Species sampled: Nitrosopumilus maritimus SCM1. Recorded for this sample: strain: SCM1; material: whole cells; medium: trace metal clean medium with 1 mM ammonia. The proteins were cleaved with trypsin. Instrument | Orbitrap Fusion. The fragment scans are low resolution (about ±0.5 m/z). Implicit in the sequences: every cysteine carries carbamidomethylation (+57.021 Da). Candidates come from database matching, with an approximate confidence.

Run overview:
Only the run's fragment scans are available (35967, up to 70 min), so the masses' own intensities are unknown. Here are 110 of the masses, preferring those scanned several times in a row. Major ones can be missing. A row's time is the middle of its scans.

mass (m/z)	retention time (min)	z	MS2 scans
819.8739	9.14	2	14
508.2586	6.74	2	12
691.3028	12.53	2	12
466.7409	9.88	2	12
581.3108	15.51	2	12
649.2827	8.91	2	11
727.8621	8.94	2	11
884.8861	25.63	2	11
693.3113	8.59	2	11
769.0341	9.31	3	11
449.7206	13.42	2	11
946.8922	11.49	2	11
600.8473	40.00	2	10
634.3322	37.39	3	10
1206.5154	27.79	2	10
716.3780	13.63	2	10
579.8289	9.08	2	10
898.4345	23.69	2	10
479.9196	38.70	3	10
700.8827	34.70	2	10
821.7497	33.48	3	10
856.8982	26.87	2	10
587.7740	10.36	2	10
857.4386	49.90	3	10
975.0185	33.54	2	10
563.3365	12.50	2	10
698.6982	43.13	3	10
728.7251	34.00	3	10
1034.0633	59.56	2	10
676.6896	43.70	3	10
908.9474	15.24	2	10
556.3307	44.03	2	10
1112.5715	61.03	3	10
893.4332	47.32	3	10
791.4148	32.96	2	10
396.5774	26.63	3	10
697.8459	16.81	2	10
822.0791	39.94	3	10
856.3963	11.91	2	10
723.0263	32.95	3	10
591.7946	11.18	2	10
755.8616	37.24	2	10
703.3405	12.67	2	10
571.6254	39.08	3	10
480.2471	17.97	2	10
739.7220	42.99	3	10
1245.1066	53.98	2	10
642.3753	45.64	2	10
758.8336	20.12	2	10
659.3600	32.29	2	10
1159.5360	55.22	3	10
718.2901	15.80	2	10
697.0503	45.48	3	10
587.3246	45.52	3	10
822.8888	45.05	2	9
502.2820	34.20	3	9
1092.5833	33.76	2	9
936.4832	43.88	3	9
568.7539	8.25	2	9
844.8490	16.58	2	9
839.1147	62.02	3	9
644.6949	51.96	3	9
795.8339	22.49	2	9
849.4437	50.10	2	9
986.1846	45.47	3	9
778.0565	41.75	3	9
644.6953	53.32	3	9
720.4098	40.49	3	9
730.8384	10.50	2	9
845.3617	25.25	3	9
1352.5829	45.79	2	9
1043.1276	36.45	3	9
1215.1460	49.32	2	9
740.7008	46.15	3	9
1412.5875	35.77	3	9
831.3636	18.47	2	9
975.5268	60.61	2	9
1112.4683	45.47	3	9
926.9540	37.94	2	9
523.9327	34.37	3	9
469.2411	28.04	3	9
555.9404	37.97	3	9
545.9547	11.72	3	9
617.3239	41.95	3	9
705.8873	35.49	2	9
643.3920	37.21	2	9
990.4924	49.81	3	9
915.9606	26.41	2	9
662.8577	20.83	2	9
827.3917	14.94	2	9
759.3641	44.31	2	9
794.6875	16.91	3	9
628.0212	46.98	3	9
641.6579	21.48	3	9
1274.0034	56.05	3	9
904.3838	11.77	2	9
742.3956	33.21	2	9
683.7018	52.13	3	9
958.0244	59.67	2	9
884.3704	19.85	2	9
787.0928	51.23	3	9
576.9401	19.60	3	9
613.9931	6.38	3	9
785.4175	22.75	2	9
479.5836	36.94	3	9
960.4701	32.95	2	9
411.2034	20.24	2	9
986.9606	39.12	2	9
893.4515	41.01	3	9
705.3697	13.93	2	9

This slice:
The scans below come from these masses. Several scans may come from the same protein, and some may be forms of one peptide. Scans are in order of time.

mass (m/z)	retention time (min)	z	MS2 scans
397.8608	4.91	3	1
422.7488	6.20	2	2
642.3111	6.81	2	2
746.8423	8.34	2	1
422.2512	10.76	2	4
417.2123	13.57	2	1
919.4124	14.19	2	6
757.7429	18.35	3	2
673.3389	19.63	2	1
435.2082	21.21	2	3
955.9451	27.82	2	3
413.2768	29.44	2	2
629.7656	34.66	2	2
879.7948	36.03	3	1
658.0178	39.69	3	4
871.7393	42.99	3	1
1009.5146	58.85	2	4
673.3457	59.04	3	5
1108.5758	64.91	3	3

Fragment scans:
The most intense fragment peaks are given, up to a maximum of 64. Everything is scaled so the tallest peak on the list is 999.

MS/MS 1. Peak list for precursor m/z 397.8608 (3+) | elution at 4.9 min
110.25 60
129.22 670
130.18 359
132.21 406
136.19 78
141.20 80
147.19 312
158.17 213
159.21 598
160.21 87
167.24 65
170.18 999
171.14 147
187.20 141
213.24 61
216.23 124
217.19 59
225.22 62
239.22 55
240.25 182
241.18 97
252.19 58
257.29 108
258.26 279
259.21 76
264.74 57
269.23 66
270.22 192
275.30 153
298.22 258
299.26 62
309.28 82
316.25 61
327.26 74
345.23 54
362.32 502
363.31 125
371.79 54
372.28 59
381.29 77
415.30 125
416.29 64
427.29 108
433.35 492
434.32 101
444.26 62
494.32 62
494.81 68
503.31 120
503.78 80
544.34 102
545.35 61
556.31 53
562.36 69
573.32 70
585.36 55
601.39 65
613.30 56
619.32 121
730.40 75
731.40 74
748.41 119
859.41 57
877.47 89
Proposed peptides:
1. WKEEGEASQK - confident, 99%
Protein: Zn-dependent hydrolase of the beta-lactamase fold-like protein (Nmar_0163, A9A1T8)
Peak labels: 147.19 y1 +K, 275.30 y2 +Q, 362.32 y3 +S, 433.35 y4 +A, 562.36 y5 +E, 619.32 y6 +G, 748.41 y7 +E, 877.47 y8 +E, 503.31 y9++ +K, 158.17 b2++ +WK, 444.26 b3 +E, 573.32 b4 +E, 129.22 y1-H2O, 257.29 y2-H2O, 258.26 y2-NH3, 345.23 y3-NH3, 415.30 y4-H2O, 544.34 y5-H2O, 601.39 y6-H2O, 730.40 y7-H2O, 298.22 b2-NH3, 427.29 b3-NH3, 556.31 b4-NH3, 613.30 b5-NH3, 159.21 imm. W, 363.31 y3 isotope, 434.32 y4 isotope

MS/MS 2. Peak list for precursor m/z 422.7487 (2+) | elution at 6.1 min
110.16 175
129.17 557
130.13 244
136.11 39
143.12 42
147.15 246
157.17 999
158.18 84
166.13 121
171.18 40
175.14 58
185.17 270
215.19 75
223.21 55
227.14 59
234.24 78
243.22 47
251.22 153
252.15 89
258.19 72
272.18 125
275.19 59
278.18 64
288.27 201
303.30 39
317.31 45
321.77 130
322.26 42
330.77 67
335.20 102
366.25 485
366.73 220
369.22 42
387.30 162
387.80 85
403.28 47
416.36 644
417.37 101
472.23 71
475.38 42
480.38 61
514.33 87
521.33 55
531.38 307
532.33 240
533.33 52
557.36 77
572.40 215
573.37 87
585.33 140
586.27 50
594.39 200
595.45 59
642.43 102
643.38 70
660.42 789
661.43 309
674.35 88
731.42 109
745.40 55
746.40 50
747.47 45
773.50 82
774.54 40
Proposed peptides:
1. ALEDIRK - probable, 90%
Peak labels: 147.15 y1 +K, 303.30 y2 +R, 416.36 y3 +I, 531.38 y4 +D, 660.42 y5 +E, 330.77 y5++, 773.50 y6 +L, 387.30 y6++, 185.17 b2 +AL, 129.17 y1-H2O, 642.43 y5-H2O, 157.17 a2, 514.33 y4-NH3 or a5, 417.37 y3 isotope, 661.43 y5 isotope, 774.54 y6 isotope

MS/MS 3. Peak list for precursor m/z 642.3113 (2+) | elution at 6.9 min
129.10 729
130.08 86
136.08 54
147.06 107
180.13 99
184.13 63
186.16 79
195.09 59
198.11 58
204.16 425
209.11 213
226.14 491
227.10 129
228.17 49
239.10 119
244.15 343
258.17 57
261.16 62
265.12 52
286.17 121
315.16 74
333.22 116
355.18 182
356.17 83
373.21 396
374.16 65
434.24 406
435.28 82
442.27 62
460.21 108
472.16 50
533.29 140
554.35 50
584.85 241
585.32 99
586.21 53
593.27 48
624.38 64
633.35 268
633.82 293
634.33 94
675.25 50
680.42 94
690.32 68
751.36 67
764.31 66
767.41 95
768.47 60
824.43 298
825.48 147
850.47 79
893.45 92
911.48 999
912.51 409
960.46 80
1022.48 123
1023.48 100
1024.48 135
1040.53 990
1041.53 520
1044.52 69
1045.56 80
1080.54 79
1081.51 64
Proposed peptides:
1. DKESGSFVTEGK - confident, 99%
Protein: Zn-dependent hydrolase of the beta-lactamase fold-like protein (Nmar_0163, A9A1T8)
Peak labels: 147.06 y1 +K, 204.16 y2 +G, 333.22 y3 +E, 434.24 y4 +T, 533.29 y5 +V, 680.42 y6 +F, 767.41 y7 +S, 824.43 y8 +G, 911.48 y9 +S, 1040.53 y10 +E, 584.85 y11++ +K, 244.15 b2 +DK, 373.21 b3 +E, 460.21 b4 +S, 751.36 b7 +GSF, 850.47 b8 +V, 1080.54 b10 +TE, 129.10 y1-H2O, 186.16 y2-H2O, 315.16 y3-H2O, 893.45 y9-H2O, 1022.48 y10-H2O, 226.14 b2-H2O, 355.18 b3-H2O, 442.27 b4-H2O, 633.35 prec-H2O++, 374.16 b3 isotope, 435.28 y4 isotope, 768.47 y7 isotope, 825.48 y8 isotope, 912.51 y9 isotope, 1041.53 y10 isotope, 1081.51 b10 isotope

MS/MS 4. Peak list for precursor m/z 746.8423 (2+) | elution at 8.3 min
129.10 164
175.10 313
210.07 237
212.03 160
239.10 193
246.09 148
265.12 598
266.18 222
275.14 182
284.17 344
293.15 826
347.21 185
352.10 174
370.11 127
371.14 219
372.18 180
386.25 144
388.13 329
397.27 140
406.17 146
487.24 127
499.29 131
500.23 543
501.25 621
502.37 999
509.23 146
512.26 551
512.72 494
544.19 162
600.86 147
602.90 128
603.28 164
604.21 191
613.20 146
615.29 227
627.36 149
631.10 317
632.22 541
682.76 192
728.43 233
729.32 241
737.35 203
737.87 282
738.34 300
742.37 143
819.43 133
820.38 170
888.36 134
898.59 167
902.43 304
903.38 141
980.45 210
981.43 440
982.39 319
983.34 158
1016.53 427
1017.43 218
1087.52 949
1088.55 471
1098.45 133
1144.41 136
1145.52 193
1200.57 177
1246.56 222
Proposed peptides:
1. EYIANCDETIHK - confident, 99%
Protein: Uncharacterized protein (Nmar_1460, A9A3U4)
Peak labels: 284.17 y2 +HK, 397.27 y3 +I, 627.36 y5 +ET, 742.37 y6 +D, 902.43 y7 +C, 1016.53 y8 +N, 1087.52 y9 +A, 544.19 y9++, 1200.57 y10 +I, 600.86 y10++, 293.15 b2 +EY, 406.17 b3 +I, 129.10 y1-H2O, 275.14 b2-H2O, 388.13 b3-H2O, 265.12 a2, 737.87 prec-H2O++, 903.38 y7 isotope, 1017.43 y8 isotope, 1088.55 y9 isotope

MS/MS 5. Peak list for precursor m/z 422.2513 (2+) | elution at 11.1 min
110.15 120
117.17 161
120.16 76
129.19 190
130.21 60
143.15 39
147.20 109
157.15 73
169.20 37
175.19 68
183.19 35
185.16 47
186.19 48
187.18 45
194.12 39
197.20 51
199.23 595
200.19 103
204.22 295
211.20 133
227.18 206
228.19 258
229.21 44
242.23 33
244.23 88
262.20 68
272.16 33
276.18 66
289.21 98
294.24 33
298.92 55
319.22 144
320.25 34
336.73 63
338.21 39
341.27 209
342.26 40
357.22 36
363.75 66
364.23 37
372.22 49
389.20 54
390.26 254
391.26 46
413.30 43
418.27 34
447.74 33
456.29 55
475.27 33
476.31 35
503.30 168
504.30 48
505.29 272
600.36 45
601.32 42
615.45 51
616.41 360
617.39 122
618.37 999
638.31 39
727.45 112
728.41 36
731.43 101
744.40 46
Proposed peptides:
1. VQLIADGK - confident, 99%
Protein: Zn-dependent hydrolase of the beta-lactamase fold-like protein (Nmar_0163, A9A1T8)
Peak labels: 147.20 y1 +K, 204.22 y2 +G, 319.22 y3 +D, 390.26 y4 +A, 503.30 y5 +I, 616.41 y6 +L, 744.40 y7 +Q, 228.19 b2 +VQ, 341.27 b3 +L, 129.19 y1-H2O, 186.19 y2-H2O, 372.22 y4-H2O, 727.45 y7-NH3, 211.20 b2-NH3, 391.26 y4 isotope, 504.30 y5 isotope, 617.39 y6 isotope, 728.41 y7-NH3 isotope

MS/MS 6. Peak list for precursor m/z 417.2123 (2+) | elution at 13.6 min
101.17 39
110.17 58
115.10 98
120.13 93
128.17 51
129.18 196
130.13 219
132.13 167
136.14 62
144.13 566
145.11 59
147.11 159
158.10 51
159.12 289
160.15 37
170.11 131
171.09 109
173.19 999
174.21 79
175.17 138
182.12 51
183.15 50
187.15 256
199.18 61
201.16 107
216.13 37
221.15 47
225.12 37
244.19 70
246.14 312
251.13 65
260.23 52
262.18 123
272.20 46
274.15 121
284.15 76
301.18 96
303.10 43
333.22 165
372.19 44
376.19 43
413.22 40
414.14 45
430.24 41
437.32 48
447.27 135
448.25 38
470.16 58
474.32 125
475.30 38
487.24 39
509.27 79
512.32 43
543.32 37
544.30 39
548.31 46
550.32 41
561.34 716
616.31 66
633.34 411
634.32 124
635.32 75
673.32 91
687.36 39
Proposed peptides:
1. SIWNADK - probable, 95%
Protein: Zinc-ribbon domain-containing protein (Nmar_1188, A9A5S9)
Peak labels: 147.11 y1 +K, 262.18 y2 +D, 333.22 y3 +A, 447.27 y4 +N, 633.34 y5 +W, 201.16 b2 +SI, 687.36 b6, 129.18 y1-H2O, 130.13 y1-NH3, 244.19 y2-H2O, 430.24 y4-NH3, 616.31 y5-NH3, 173.19 a2, 544.30 a5, 159.12 imm. W, 448.25 y4 isotope, 634.32 y5 isotope

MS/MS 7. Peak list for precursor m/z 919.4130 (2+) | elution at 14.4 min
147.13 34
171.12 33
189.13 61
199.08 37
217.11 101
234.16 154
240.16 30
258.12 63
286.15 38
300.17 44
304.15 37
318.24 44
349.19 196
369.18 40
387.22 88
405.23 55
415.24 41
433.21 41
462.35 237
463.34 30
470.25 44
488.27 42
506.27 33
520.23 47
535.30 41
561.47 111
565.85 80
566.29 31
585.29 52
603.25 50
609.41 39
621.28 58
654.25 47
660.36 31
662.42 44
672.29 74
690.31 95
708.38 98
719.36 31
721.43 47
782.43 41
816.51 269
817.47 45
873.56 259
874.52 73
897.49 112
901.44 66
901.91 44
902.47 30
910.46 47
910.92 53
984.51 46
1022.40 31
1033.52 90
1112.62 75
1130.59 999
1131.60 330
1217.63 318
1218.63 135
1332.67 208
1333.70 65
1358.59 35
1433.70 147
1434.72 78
Proposed peptides:
1. TSSETDSPCGPGTVLDSK - confident, 99%
Protein: Zinc-ribbon domain-containing protein (Nmar_1188, A9A5S9)
Peak labels: 147.13 y1 +K, 234.16 y2 +S, 349.19 y3 +D, 462.35 y4 +L, 561.47 y5 +V, 662.42 y6 +T, 719.36 y7 +G, 816.51 y8 +P, 873.56 y9 +G, 1033.52 y10 +C, 1130.59 y11 +P, 565.85 y11++, 1217.63 y12 +S, 609.41 y12++, 1332.67 y13 +D, 1433.70 y14 +T, 189.13 b2 +TS, 405.23 b4 +SE, 506.27 b5 +T, 621.28 b6 +D, 708.38 b7 +S, 1022.40 b10 +PCG, 217.11 y2-NH3, 1112.62 y11-H2O, 171.12 b2-H2O, 258.12 b3-H2O, 387.22 b4-H2O, 488.27 b5-H2O, 603.25 b6-H2O, 690.31 b7-H2O, 1358.59 b14-H2O, 910.46 prec-H2O++, 463.34 y4 isotope, 817.47 y8 isotope, 874.52 y9 isotope, 1131.60 y11 isotope, 1218.63 y12 isotope, 1333.70 y13 isotope, 1434.72 y14 isotope

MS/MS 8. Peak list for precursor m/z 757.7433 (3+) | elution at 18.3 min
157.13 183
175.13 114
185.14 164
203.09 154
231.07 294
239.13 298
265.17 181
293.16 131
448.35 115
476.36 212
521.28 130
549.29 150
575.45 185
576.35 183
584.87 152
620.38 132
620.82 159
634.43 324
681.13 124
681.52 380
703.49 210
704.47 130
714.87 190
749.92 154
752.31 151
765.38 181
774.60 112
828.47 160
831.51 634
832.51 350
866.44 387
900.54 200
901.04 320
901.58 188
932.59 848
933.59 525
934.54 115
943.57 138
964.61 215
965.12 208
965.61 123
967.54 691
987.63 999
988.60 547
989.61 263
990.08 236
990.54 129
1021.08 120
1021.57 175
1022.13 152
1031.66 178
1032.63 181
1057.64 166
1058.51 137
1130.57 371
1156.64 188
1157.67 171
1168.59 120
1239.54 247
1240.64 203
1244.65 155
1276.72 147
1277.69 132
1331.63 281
Proposed peptides:
1. TELKDEQVNVKPTIVEATEK - probable, 90%
Protein: Zinc-ribbon domain-containing protein (Nmar_1188, A9A5S9)
Peak labels: 448.35 y4, 987.63 y9, 714.87 y13++, 900.54 y16++ +DEQ, 964.61 y17++ +K, 1021.08 y18++ +L, 681.52 y18+++, 231.07 b2 +TE, 943.57 b8, 1057.64 b9 +N, 1156.64 b10 +V, 203.09 a2, 988.60 y9 isotope, 1058.51 b9 isotope, 1157.67 b10 isotope

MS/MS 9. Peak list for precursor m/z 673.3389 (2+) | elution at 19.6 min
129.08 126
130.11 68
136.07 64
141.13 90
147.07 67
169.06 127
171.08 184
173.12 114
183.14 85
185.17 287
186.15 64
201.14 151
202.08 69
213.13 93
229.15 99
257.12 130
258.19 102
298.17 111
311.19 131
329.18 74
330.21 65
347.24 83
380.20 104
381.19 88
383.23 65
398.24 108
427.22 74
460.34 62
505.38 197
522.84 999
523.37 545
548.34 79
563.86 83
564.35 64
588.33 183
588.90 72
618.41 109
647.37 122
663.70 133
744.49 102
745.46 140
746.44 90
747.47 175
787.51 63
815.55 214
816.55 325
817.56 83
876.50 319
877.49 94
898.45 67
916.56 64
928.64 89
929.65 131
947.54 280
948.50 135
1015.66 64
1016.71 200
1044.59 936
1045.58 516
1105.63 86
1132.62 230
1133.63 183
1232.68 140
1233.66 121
Proposed peptides:
1. IGMPAEEITQEK - confident, 99%
Protein: Porphyromonas-type peptidyl-arginine deiminase (Nmar_0687, A9A494)
Peak labels: 147.07 y1 +K, 505.38 y4 +TQE, 618.41 y5 +I, 747.47 y6 +E, 876.50 y7 +E, 947.54 y8 +A, 1044.59 y9 +P, 522.84 y9++, 588.33 y10++ +M, 1232.68 y11 +G, 171.08 b2 +IG, 129.08 y1-H2O, 877.49 y7 isotope, 948.50 y8 isotope, 1045.58 y9 isotope, 1233.66 y11 isotope

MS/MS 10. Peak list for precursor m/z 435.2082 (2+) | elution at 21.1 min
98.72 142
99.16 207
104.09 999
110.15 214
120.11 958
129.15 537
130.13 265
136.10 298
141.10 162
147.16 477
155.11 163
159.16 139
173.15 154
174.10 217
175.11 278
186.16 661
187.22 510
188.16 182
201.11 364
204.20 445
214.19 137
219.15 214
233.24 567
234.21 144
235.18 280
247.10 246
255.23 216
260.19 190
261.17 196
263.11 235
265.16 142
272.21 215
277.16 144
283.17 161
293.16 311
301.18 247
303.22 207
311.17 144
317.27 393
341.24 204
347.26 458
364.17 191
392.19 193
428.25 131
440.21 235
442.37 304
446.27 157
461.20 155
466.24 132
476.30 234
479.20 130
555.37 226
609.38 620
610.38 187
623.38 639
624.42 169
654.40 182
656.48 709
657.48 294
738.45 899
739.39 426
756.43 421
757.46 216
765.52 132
Proposed peptides:
1. MDFESLK - confident, 99%
Protein: Zn-dependent hydrolase of the beta-lactamase fold-like protein (Nmar_0163, A9A1T8)
Peak labels: 147.16 y1 +K, 260.19 y2 +L, 347.26 y3 +S, 476.30 y4 +E, 623.38 y5 +F, 738.45 y6 +D, 247.10 b2 +MD, 129.15 y1-H2O, 219.15 a2, 120.11 imm. F, 624.42 y5 isotope, 739.39 y6 isotope

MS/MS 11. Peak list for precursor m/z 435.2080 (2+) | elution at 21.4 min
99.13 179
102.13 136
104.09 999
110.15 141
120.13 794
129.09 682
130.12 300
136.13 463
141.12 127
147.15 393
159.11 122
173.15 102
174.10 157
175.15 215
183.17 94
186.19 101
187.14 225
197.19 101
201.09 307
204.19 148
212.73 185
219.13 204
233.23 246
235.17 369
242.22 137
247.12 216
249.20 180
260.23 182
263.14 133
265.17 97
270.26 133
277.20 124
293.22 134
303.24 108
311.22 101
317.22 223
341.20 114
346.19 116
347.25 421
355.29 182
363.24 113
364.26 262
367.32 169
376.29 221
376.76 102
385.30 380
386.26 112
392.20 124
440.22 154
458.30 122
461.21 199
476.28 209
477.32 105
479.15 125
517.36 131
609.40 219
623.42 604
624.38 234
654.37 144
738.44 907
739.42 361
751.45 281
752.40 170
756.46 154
The same precursor as scan 10 and at about the same time. Recurring here: that scan's b2, y1, y2, y3, y4, y5 and y6.
Proposed peptides:
1. MDFESLK - confident, 99%
Protein: Zn-dependent hydrolase of the beta-lactamase fold-like protein (Nmar_0163, A9A1T8)
Peak labels: 147.15 y1 +K, 260.23 y2 +L, 347.25 y3 +S, 476.28 y4 +E, 623.42 y5 +F, 738.44 y6 +D, 247.12 b2 +MD, 129.09 y1-H2O, 242.22 y2-H2O, 458.30 y4-H2O, 219.13 a2, 120.13 imm. F, 624.38 y5 isotope, 739.42 y6 isotope

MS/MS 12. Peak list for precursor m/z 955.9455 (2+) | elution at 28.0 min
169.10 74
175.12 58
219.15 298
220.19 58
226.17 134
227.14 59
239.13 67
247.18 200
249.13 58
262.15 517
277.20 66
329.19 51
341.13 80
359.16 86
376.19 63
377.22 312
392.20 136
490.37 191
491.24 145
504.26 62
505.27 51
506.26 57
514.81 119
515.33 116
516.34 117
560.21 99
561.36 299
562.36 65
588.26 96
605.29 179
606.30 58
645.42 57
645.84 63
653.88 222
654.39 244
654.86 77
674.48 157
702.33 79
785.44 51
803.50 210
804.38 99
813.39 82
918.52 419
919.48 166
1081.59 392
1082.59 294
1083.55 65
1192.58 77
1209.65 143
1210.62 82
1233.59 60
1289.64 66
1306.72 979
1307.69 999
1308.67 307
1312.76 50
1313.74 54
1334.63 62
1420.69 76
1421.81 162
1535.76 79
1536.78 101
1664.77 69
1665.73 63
Proposed peptides:
1. VFEDNPQYDELAIDSR - confident, 99%
Protein: Porphyromonas-type peptidyl-arginine deiminase (Nmar_0687, A9A494)
Peak labels: 175.12 y1 +R, 262.15 y2 +S, 377.22 y3 +D, 490.37 y4 +I, 561.36 y5 +A, 674.48 y6 +L, 803.50 y7 +E, 918.52 y8 +D, 1081.59 y9 +Y, 1209.65 y10 +Q, 1306.72 y11 +P, 653.88 y11++, 1420.69 y12 +N, 1535.76 y13 +D, 1664.77 y14 +E, 247.18 b2 +VF, 376.19 b3 +E, 491.24 b4 +D, 605.29 b5 +N, 702.33 b6 +P, 1421.81 b12, 785.44 y7-H2O, 1192.58 y10-NH3, 1289.64 y11-NH3, 588.26 b5-NH3, 813.39 b7-NH3, 219.15 a2, 359.16 y3-H2O or b3-NH3, 562.36 y5 isotope, 606.30 b5 isotope, 804.38 y7 isotope, 919.48 y8 isotope, 1082.59 y9 isotope, 1210.62 y10 isotope, 1307.69 y11 isotope, 1665.73 y14 isotope

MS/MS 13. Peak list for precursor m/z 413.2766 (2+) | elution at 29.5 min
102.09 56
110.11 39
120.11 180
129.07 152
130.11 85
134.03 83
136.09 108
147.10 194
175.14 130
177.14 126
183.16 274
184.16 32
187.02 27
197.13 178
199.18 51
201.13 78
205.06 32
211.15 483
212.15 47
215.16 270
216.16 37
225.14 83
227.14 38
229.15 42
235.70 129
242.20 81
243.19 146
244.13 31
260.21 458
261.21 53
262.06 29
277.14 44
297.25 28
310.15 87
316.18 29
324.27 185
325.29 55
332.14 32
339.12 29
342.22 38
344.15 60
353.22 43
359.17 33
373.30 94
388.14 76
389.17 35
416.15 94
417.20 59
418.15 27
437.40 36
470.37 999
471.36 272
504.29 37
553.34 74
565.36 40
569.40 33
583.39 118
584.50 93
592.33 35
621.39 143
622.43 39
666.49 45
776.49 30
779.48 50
Proposed peptides:
1. ELIPIIK - confident, 99%
Protein: Uncharacterized protein (Nmar_1460, A9A3U4)
Peak labels: 147.10 y1 +K, 260.21 y2 +I, 373.30 y3 +I, 470.37 y4 +P, 235.70 y4++, 583.39 y5 +I, 243.19 b2 +EL, 129.07 y1-H2O, 242.20 y2-H2O, 225.14 b2-H2O, 102.09 a1, 215.16 a2, 471.36 y4 isotope

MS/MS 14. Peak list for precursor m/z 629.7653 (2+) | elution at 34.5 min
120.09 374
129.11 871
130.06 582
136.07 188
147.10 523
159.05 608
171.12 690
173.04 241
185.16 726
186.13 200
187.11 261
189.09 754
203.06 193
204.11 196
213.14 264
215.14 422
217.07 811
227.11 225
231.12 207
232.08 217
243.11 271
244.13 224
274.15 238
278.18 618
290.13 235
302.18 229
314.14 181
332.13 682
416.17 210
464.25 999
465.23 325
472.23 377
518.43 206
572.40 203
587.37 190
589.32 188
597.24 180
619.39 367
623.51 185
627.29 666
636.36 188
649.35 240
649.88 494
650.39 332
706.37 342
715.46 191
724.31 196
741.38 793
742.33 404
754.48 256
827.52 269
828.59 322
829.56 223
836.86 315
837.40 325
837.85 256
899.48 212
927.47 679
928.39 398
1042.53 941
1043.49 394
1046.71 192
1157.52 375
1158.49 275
Proposed peptides:
1. TDDWNYWMK - confident, 99%
Protein: Zn-dependent hydrolase of the beta-lactamase fold-like protein (Nmar_0163, A9A1T8)
Peak labels: 147.10 y1 +K, 278.18 y2 +M, 464.25 y3 +W, 627.29 y4 +Y, 741.38 y5 +N, 927.47 y6 +W, 1042.53 y7 +D, 1157.52 y8 +D, 217.07 b2 +TD, 332.13 b3 +D, 129.11 y1-H2O, 724.31 y5-NH3, 314.14 b3-H2O, 189.09 a2, 136.07 imm. Y, 159.05 imm. W, 465.23 y3 isotope, 742.33 y5 isotope, 928.39 y6 isotope, 1043.49 y7 isotope, 1158.49 y8 isotope

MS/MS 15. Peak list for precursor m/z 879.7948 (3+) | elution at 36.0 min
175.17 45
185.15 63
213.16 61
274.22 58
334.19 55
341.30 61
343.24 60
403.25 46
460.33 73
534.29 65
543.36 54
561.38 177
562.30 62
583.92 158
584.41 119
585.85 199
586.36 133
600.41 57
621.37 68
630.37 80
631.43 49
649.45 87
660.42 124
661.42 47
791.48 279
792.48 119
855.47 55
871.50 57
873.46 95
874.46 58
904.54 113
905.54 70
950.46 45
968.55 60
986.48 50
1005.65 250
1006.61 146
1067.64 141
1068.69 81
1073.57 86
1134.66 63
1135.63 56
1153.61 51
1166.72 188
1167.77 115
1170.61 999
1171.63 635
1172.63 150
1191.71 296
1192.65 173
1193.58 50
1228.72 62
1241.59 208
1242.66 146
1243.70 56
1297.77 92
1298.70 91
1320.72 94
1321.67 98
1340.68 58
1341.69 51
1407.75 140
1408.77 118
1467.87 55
Proposed peptides:
1. VLQSDSKPLVVMVAPSINEEYYR - confident, 99%
Protein: Porphyromonas-type peptidyl-arginine deiminase (Nmar_0687, A9A494)
Peak labels: 175.17 y1 +R, 873.46 y6, 986.48 y7 +I, 1073.57 y8 +S, 1170.61 y9 +P, 585.85 y9++, 1241.59 y10 +A, 621.37 y10++, 1340.68 y11 +V, 213.16 b2 +VL, 341.30 b3 +Q, 543.36 b5 +SD, 855.47 b8 +SKP, 968.55 b9 +L, 1067.64 b10 +V, 534.29 b10++, 1166.72 b11 +V, 583.92 b11++, 1297.77 b12 +M, 649.45 b12++, 1467.87 b14 +VA, 1153.61 y9-NH3, 185.15 a2, 630.37 y4 or b6, 874.46 y6 isotope, 1068.69 b10 isotope, 1167.77 b11 isotope, 1171.63 y9 isotope, 1242.66 y10 isotope, 1298.70 b12 isotope, 1341.69 y11 isotope

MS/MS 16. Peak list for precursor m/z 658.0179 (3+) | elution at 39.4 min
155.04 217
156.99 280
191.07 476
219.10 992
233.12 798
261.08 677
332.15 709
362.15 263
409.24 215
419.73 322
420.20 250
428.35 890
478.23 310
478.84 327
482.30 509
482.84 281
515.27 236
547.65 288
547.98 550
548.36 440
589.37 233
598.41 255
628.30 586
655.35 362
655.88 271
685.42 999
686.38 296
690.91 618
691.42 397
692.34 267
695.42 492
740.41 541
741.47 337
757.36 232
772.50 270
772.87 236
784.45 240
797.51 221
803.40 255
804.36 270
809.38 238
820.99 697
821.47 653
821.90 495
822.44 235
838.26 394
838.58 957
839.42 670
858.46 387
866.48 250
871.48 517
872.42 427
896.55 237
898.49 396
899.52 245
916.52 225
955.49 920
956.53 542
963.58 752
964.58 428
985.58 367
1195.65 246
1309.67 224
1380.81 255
Proposed peptides:
1. FAIPYAGGPLFPHESQLK - confident, 99%
Protein: Zn-dependent hydrolase of the beta-lactamase fold-like protein (Nmar_0163, A9A1T8)
Peak labels: 838.58 y7, 419.73 y7++, 985.58 y8 +F, 1195.65 y10 +PL, 598.41 y10++, 1309.67 y12 +GG, 655.35 y12++, 1380.81 y13 +A, 690.91 y13++, 772.50 y14++ +Y, 515.27 y14+++, 820.99 y15++ +P, 547.98 y15+++, 219.10 b2 +FA, 332.15 b3 +I, 589.37 y10-H2O++, 191.07 a2

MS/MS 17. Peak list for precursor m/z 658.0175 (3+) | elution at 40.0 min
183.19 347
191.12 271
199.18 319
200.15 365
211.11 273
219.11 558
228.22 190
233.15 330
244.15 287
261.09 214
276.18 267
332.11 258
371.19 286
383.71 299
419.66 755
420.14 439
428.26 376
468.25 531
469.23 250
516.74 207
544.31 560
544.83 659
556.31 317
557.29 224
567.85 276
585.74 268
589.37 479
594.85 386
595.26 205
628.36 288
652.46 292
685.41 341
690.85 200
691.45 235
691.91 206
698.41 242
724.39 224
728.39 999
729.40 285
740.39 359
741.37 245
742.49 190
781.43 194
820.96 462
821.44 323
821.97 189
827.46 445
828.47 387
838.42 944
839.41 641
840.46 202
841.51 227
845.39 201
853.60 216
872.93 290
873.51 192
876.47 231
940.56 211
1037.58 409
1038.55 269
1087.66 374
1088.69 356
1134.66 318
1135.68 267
The same precursor as scan 16. Recurring here: that scan's b2, b3, y7, y13++ and y15++.
Proposed peptides:
1. FAIPYAGGPLFPHESQLK - probable, 90%
Protein: Zn-dependent hydrolase of the beta-lactamase fold-like protein (Nmar_0163, A9A1T8)
Peak labels: 838.42 y7, 690.85 y13++, 820.96 y15++ +PY, 219.11 b2 +FA, 332.11 b3 +I, 1134.66 b11, 567.85 b11++, 724.39 y6-NH3, 191.12 a2, 371.19 y3-NH3 or y6++, 839.41 y7 isotope, 1135.68 b11 isotope

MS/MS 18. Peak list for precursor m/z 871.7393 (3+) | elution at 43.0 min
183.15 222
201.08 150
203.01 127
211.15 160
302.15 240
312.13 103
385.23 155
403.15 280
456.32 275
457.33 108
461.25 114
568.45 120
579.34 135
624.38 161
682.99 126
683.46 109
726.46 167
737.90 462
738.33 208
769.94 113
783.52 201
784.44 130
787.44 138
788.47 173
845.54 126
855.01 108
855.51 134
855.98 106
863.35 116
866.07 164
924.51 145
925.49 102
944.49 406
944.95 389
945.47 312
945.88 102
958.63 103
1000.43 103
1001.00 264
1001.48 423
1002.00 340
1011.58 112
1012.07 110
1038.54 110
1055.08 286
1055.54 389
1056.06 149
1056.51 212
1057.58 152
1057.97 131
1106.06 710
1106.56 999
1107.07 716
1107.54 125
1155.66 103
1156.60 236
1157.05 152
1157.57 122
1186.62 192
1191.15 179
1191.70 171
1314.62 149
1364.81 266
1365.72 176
Proposed peptides:
1. SDVTPILSDEELQMMHYYASQR - confident, 99%
Protein: Uncharacterized protein (Nmar_0429, A9A5C6)
Peak labels: 461.25 y4, 624.38 y5 +Y, 787.44 y6 +Y, 924.51 y7 +H, 1055.54 y8 +M, 1314.62 y10 +QM, 944.49 y15++, 1001.00 y16++ +L, 1057.97 y17++ +I, 1106.06 y18++ +P, 737.90 y18+++, 203.01 b2 +SD, 302.15 b3 +V, 403.15 b4 +T, 726.46 b7 +PIL, 845.54 b15++, 1038.54 y8-NH3, 385.23 b4-H2O, 1186.62 y9 or b11, 866.07 prec-H2O+++, 925.49 y7 isotope

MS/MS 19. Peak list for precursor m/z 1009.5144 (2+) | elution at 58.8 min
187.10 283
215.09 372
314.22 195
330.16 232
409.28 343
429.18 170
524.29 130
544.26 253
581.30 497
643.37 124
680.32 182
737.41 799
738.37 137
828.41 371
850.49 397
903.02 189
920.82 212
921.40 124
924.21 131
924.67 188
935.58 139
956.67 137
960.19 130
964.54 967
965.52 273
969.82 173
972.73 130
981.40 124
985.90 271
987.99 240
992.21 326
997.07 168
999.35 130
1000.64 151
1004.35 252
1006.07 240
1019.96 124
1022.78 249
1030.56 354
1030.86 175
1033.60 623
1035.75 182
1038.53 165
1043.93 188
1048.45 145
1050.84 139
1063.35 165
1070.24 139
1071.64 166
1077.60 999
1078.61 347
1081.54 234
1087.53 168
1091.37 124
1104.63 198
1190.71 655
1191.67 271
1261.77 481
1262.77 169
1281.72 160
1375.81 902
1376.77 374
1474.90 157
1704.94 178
Proposed peptides:
1. DVVDDVNALLNLGVGDAYR - confident, 99%
Protein: Zinc-ribbon domain-containing protein (Nmar_1188, A9A5S9)
Peak labels: 409.28 y3 +AYR, 524.29 y4 +D, 581.30 y5 +G, 680.32 y6 +V, 737.41 y7 +G, 850.49 y8 +L, 964.54 y9 +N, 1077.60 y10 +L, 1190.71 y11 +L, 1261.77 y12 +A, 1375.81 y13 +N, 1474.90 y14 +V, 1704.94 y16 +DD, 215.09 b2 +DV, 314.22 b3 +V, 429.18 b4 +D, 544.26 b5 +D, 643.37 b6 +V, 828.41 b8 +NA, 1281.72 b12, 187.10 a2, 1000.64 prec-H2O++, 738.37 y7 isotope, 965.52 y9 isotope, 1078.61 y10 isotope, 1191.67 y11 isotope, 1262.77 y12 isotope, 1376.77 y13 isotope

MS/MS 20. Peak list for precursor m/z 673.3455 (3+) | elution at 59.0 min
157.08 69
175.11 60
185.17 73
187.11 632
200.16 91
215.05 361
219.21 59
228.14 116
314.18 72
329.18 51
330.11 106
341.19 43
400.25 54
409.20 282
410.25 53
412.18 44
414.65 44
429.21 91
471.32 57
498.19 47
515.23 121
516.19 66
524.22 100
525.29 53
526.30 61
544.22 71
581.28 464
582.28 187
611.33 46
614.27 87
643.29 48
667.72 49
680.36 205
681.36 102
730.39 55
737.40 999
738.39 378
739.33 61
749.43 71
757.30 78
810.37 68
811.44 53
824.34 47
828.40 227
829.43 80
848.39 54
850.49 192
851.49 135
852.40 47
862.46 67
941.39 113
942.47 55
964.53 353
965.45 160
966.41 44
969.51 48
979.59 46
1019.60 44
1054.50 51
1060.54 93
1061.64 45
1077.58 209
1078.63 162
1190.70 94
The same neutral mass as scan 19, in a different charge state and at about the same time. Recurring here: scan 19's y4, y5, y6, y7, y8, y9, y10 and y11.
Proposed peptides:
1. DVVDDVNALLNLGVGDAYR - confident, 99%
Protein: Zinc-ribbon domain-containing protein (Nmar_1188, A9A5S9)
Peak labels: 175.11 y1 +R, 409.20 y3 +AY, 524.22 y4 +D, 581.28 y5 +G, 680.36 y6 +V, 737.40 y7 +G, 850.49 y8 +L, 964.53 y9 +N, 1077.58 y10 +L, 1190.70 y11 +L, 215.05 b2 +DV, 314.18 b3 +V, 429.21 b4 +D, 544.22 b5 +D, 643.29 b6 +V, 757.30 b7 +N, 828.40 b8 +A, 941.39 b9 +L, 471.32 b9++, 1054.50 b10 +L, 157.08 y1-H2O, 1060.54 y10-NH3, 526.30 b5-H2O, 810.37 b8-H2O, 187.11 a2, 410.25 y3 isotope, 582.28 y5 isotope, 681.36 y6 isotope, 738.39 y7 isotope, 829.43 b8 isotope, 851.49 y8 isotope, 942.47 b9 isotope, 965.45 y9 isotope, 1061.64 y10-NH3 isotope, 1078.63 y10 isotope

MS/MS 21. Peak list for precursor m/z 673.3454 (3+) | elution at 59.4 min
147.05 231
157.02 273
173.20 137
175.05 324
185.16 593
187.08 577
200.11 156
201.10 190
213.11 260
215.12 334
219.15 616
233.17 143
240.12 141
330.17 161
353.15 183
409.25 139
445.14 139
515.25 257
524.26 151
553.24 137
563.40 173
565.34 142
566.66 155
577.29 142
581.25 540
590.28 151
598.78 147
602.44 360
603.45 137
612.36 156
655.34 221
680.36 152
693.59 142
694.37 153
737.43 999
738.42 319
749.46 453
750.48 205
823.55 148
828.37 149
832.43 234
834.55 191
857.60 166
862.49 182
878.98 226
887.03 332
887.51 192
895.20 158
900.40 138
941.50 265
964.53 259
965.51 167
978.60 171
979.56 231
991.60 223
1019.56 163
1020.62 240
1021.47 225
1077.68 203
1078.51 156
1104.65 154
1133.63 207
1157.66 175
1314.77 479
Same neutral mass as scan 19, at another charge. The peaks in common include that scan's b8, y3, y4, y5, y6, y7, y9 and y10.
Proposed peptides:
1. DVVDDVNALLNLGVGDAYR - confident, 99%
Protein: Zinc-ribbon domain-containing protein (Nmar_1188, A9A5S9)
Peak labels: 175.05 y1 +R, 409.25 y3 +AY, 524.26 y4 +D, 581.25 y5 +G, 680.36 y6 +V, 737.43 y7 +G, 964.53 y9 +NL, 1077.68 y10 +L, 215.12 b2 +DV, 828.37 b8, 941.50 b9 +L, 187.08 a2, 738.42 y7 isotope, 965.51 y9 isotope, 1078.51 y10 isotope

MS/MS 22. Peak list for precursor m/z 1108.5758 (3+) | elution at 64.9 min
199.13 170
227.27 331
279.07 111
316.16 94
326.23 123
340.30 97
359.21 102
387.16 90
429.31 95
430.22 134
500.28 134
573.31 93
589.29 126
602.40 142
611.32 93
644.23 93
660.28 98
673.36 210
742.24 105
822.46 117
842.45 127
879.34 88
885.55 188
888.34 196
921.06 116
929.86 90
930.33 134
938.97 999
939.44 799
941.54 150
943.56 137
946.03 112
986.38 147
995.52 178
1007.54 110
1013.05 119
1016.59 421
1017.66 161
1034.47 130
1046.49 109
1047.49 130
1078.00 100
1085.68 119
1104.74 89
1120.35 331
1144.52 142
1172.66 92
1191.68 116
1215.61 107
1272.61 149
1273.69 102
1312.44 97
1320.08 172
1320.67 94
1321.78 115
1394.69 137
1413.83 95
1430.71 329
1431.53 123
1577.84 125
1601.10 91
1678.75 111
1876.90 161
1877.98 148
Proposed peptides:
1. DALSSDVATVIDIPIDPEEDVLPFVAPGTSLK - unlikely, 30%
2. LEAAVAEAEQQGEAALNDARSKLAGLEEALQK - unlikely, 20%
3. none of these - possible, 50%
The fragments do not clearly separate these candidates.
Protein: Acetolactate synthase (Nmar_1072, A9A4J0), if the peptide is right
Peak labels (first sequence): 602.40 y6, 673.36 y7 +A, 1016.59 y10 +PFV, 387.16 b4, 589.29 b6 +SD, 430.22 y4-H2O, 842.45 b9-H2O, 941.54 b10-H2O, 359.21 a4, 660.28 a7, 1272.61 a13, 1017.66 y10 isotope

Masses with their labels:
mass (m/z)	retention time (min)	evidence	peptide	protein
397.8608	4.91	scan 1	WKEEGEASQK	Zn-dependent hydrolase of the beta-lactamase fold-like protein (A9A1T8)
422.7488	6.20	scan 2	ALEDIRK	-
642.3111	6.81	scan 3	DKESGSFVTEGK	Zn-dependent hydrolase of the beta-lactamase fold-like protein (A9A1T8)
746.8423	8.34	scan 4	EYIANCDETIHK	Uncharacterized protein (A9A3U4)
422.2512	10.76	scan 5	VQLIADGK	Zn-dependent hydrolase of the beta-lactamase fold-like protein (A9A1T8)
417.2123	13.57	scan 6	SIWNADK	Zinc-ribbon domain-containing protein (A9A5S9)
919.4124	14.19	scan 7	TSSETDSPCGPGTVLDSK	Zinc-ribbon domain-containing protein (A9A5S9)
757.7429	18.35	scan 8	TELKDEQVNVKPTIVEATEK	Zinc-ribbon domain-containing protein (A9A5S9)
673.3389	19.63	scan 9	IGMPAEEITQEK	Porphyromonas-type peptidyl-arginine deiminase (A9A494)
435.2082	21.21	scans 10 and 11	MDFESLK	Zn-dependent hydrolase of the beta-lactamase fold-like protein (A9A1T8)
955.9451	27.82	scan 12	VFEDNPQYDELAIDSR	Porphyromonas-type peptidyl-arginine deiminase (A9A494)
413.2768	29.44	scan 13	ELIPIIK	Uncharacterized protein (A9A3U4)
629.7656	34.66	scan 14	TDDWNYWMK	Zn-dependent hydrolase of the beta-lactamase fold-like protein (A9A1T8)
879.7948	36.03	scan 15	VLQSDSKPLVVMVAPSINEEYYR	Porphyromonas-type peptidyl-arginine deiminase (A9A494)
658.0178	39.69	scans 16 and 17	FAIPYAGGPLFPHESQLK	Zn-dependent hydrolase of the beta-lactamase fold-like protein (A9A1T8)
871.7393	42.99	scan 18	SDVTPILSDEELQMMHYYASQR	Uncharacterized protein (A9A5C6)
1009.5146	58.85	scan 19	DVVDDVNALLNLGVGDAYR	Zinc-ribbon domain-containing protein (A9A5S9)
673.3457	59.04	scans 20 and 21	DVVDDVNALLNLGVGDAYR	Zinc-ribbon domain-containing protein (A9A5S9)
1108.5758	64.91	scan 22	DALSSDVATVIDIPIDPEEDVLPFVAPGTSLK (only a guess)	Acetolactate synthase (A9A4J0), if the peptide is right

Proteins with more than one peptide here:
- Scans 1, 3, 5, 10, 11, 14, 16 and 17: 6 peptides of Zn-dependent hydrolase of the beta-lactamase fold-like protein (Nmar_0163, A9A1T8). These scans cover residues 150-156, 213-230, 304-313, 340-347 and 359-379 of its 440 residues.
- Scans 4 and 13: 2 peptides of Uncharacterized protein (Nmar_1460, A9A3U4). These scans cover residues 104-110 and 148-159 of its 332 residues.
- Scans 6, 7, 8, 19, 20 and 21: 4 peptides of Zinc-ribbon domain-containing protein (Nmar_1188, A9A5S9). These scans cover residues 5-23, 36-42 and 158-195 of its 265 residues.
- Scans 9, 12 and 15: 3 peptides of Porphyromonas-type peptidyl-arginine deiminase (Nmar_0687, A9A494). These scans cover residues 85-96, 119-141 and 265-280 of its 432 residues.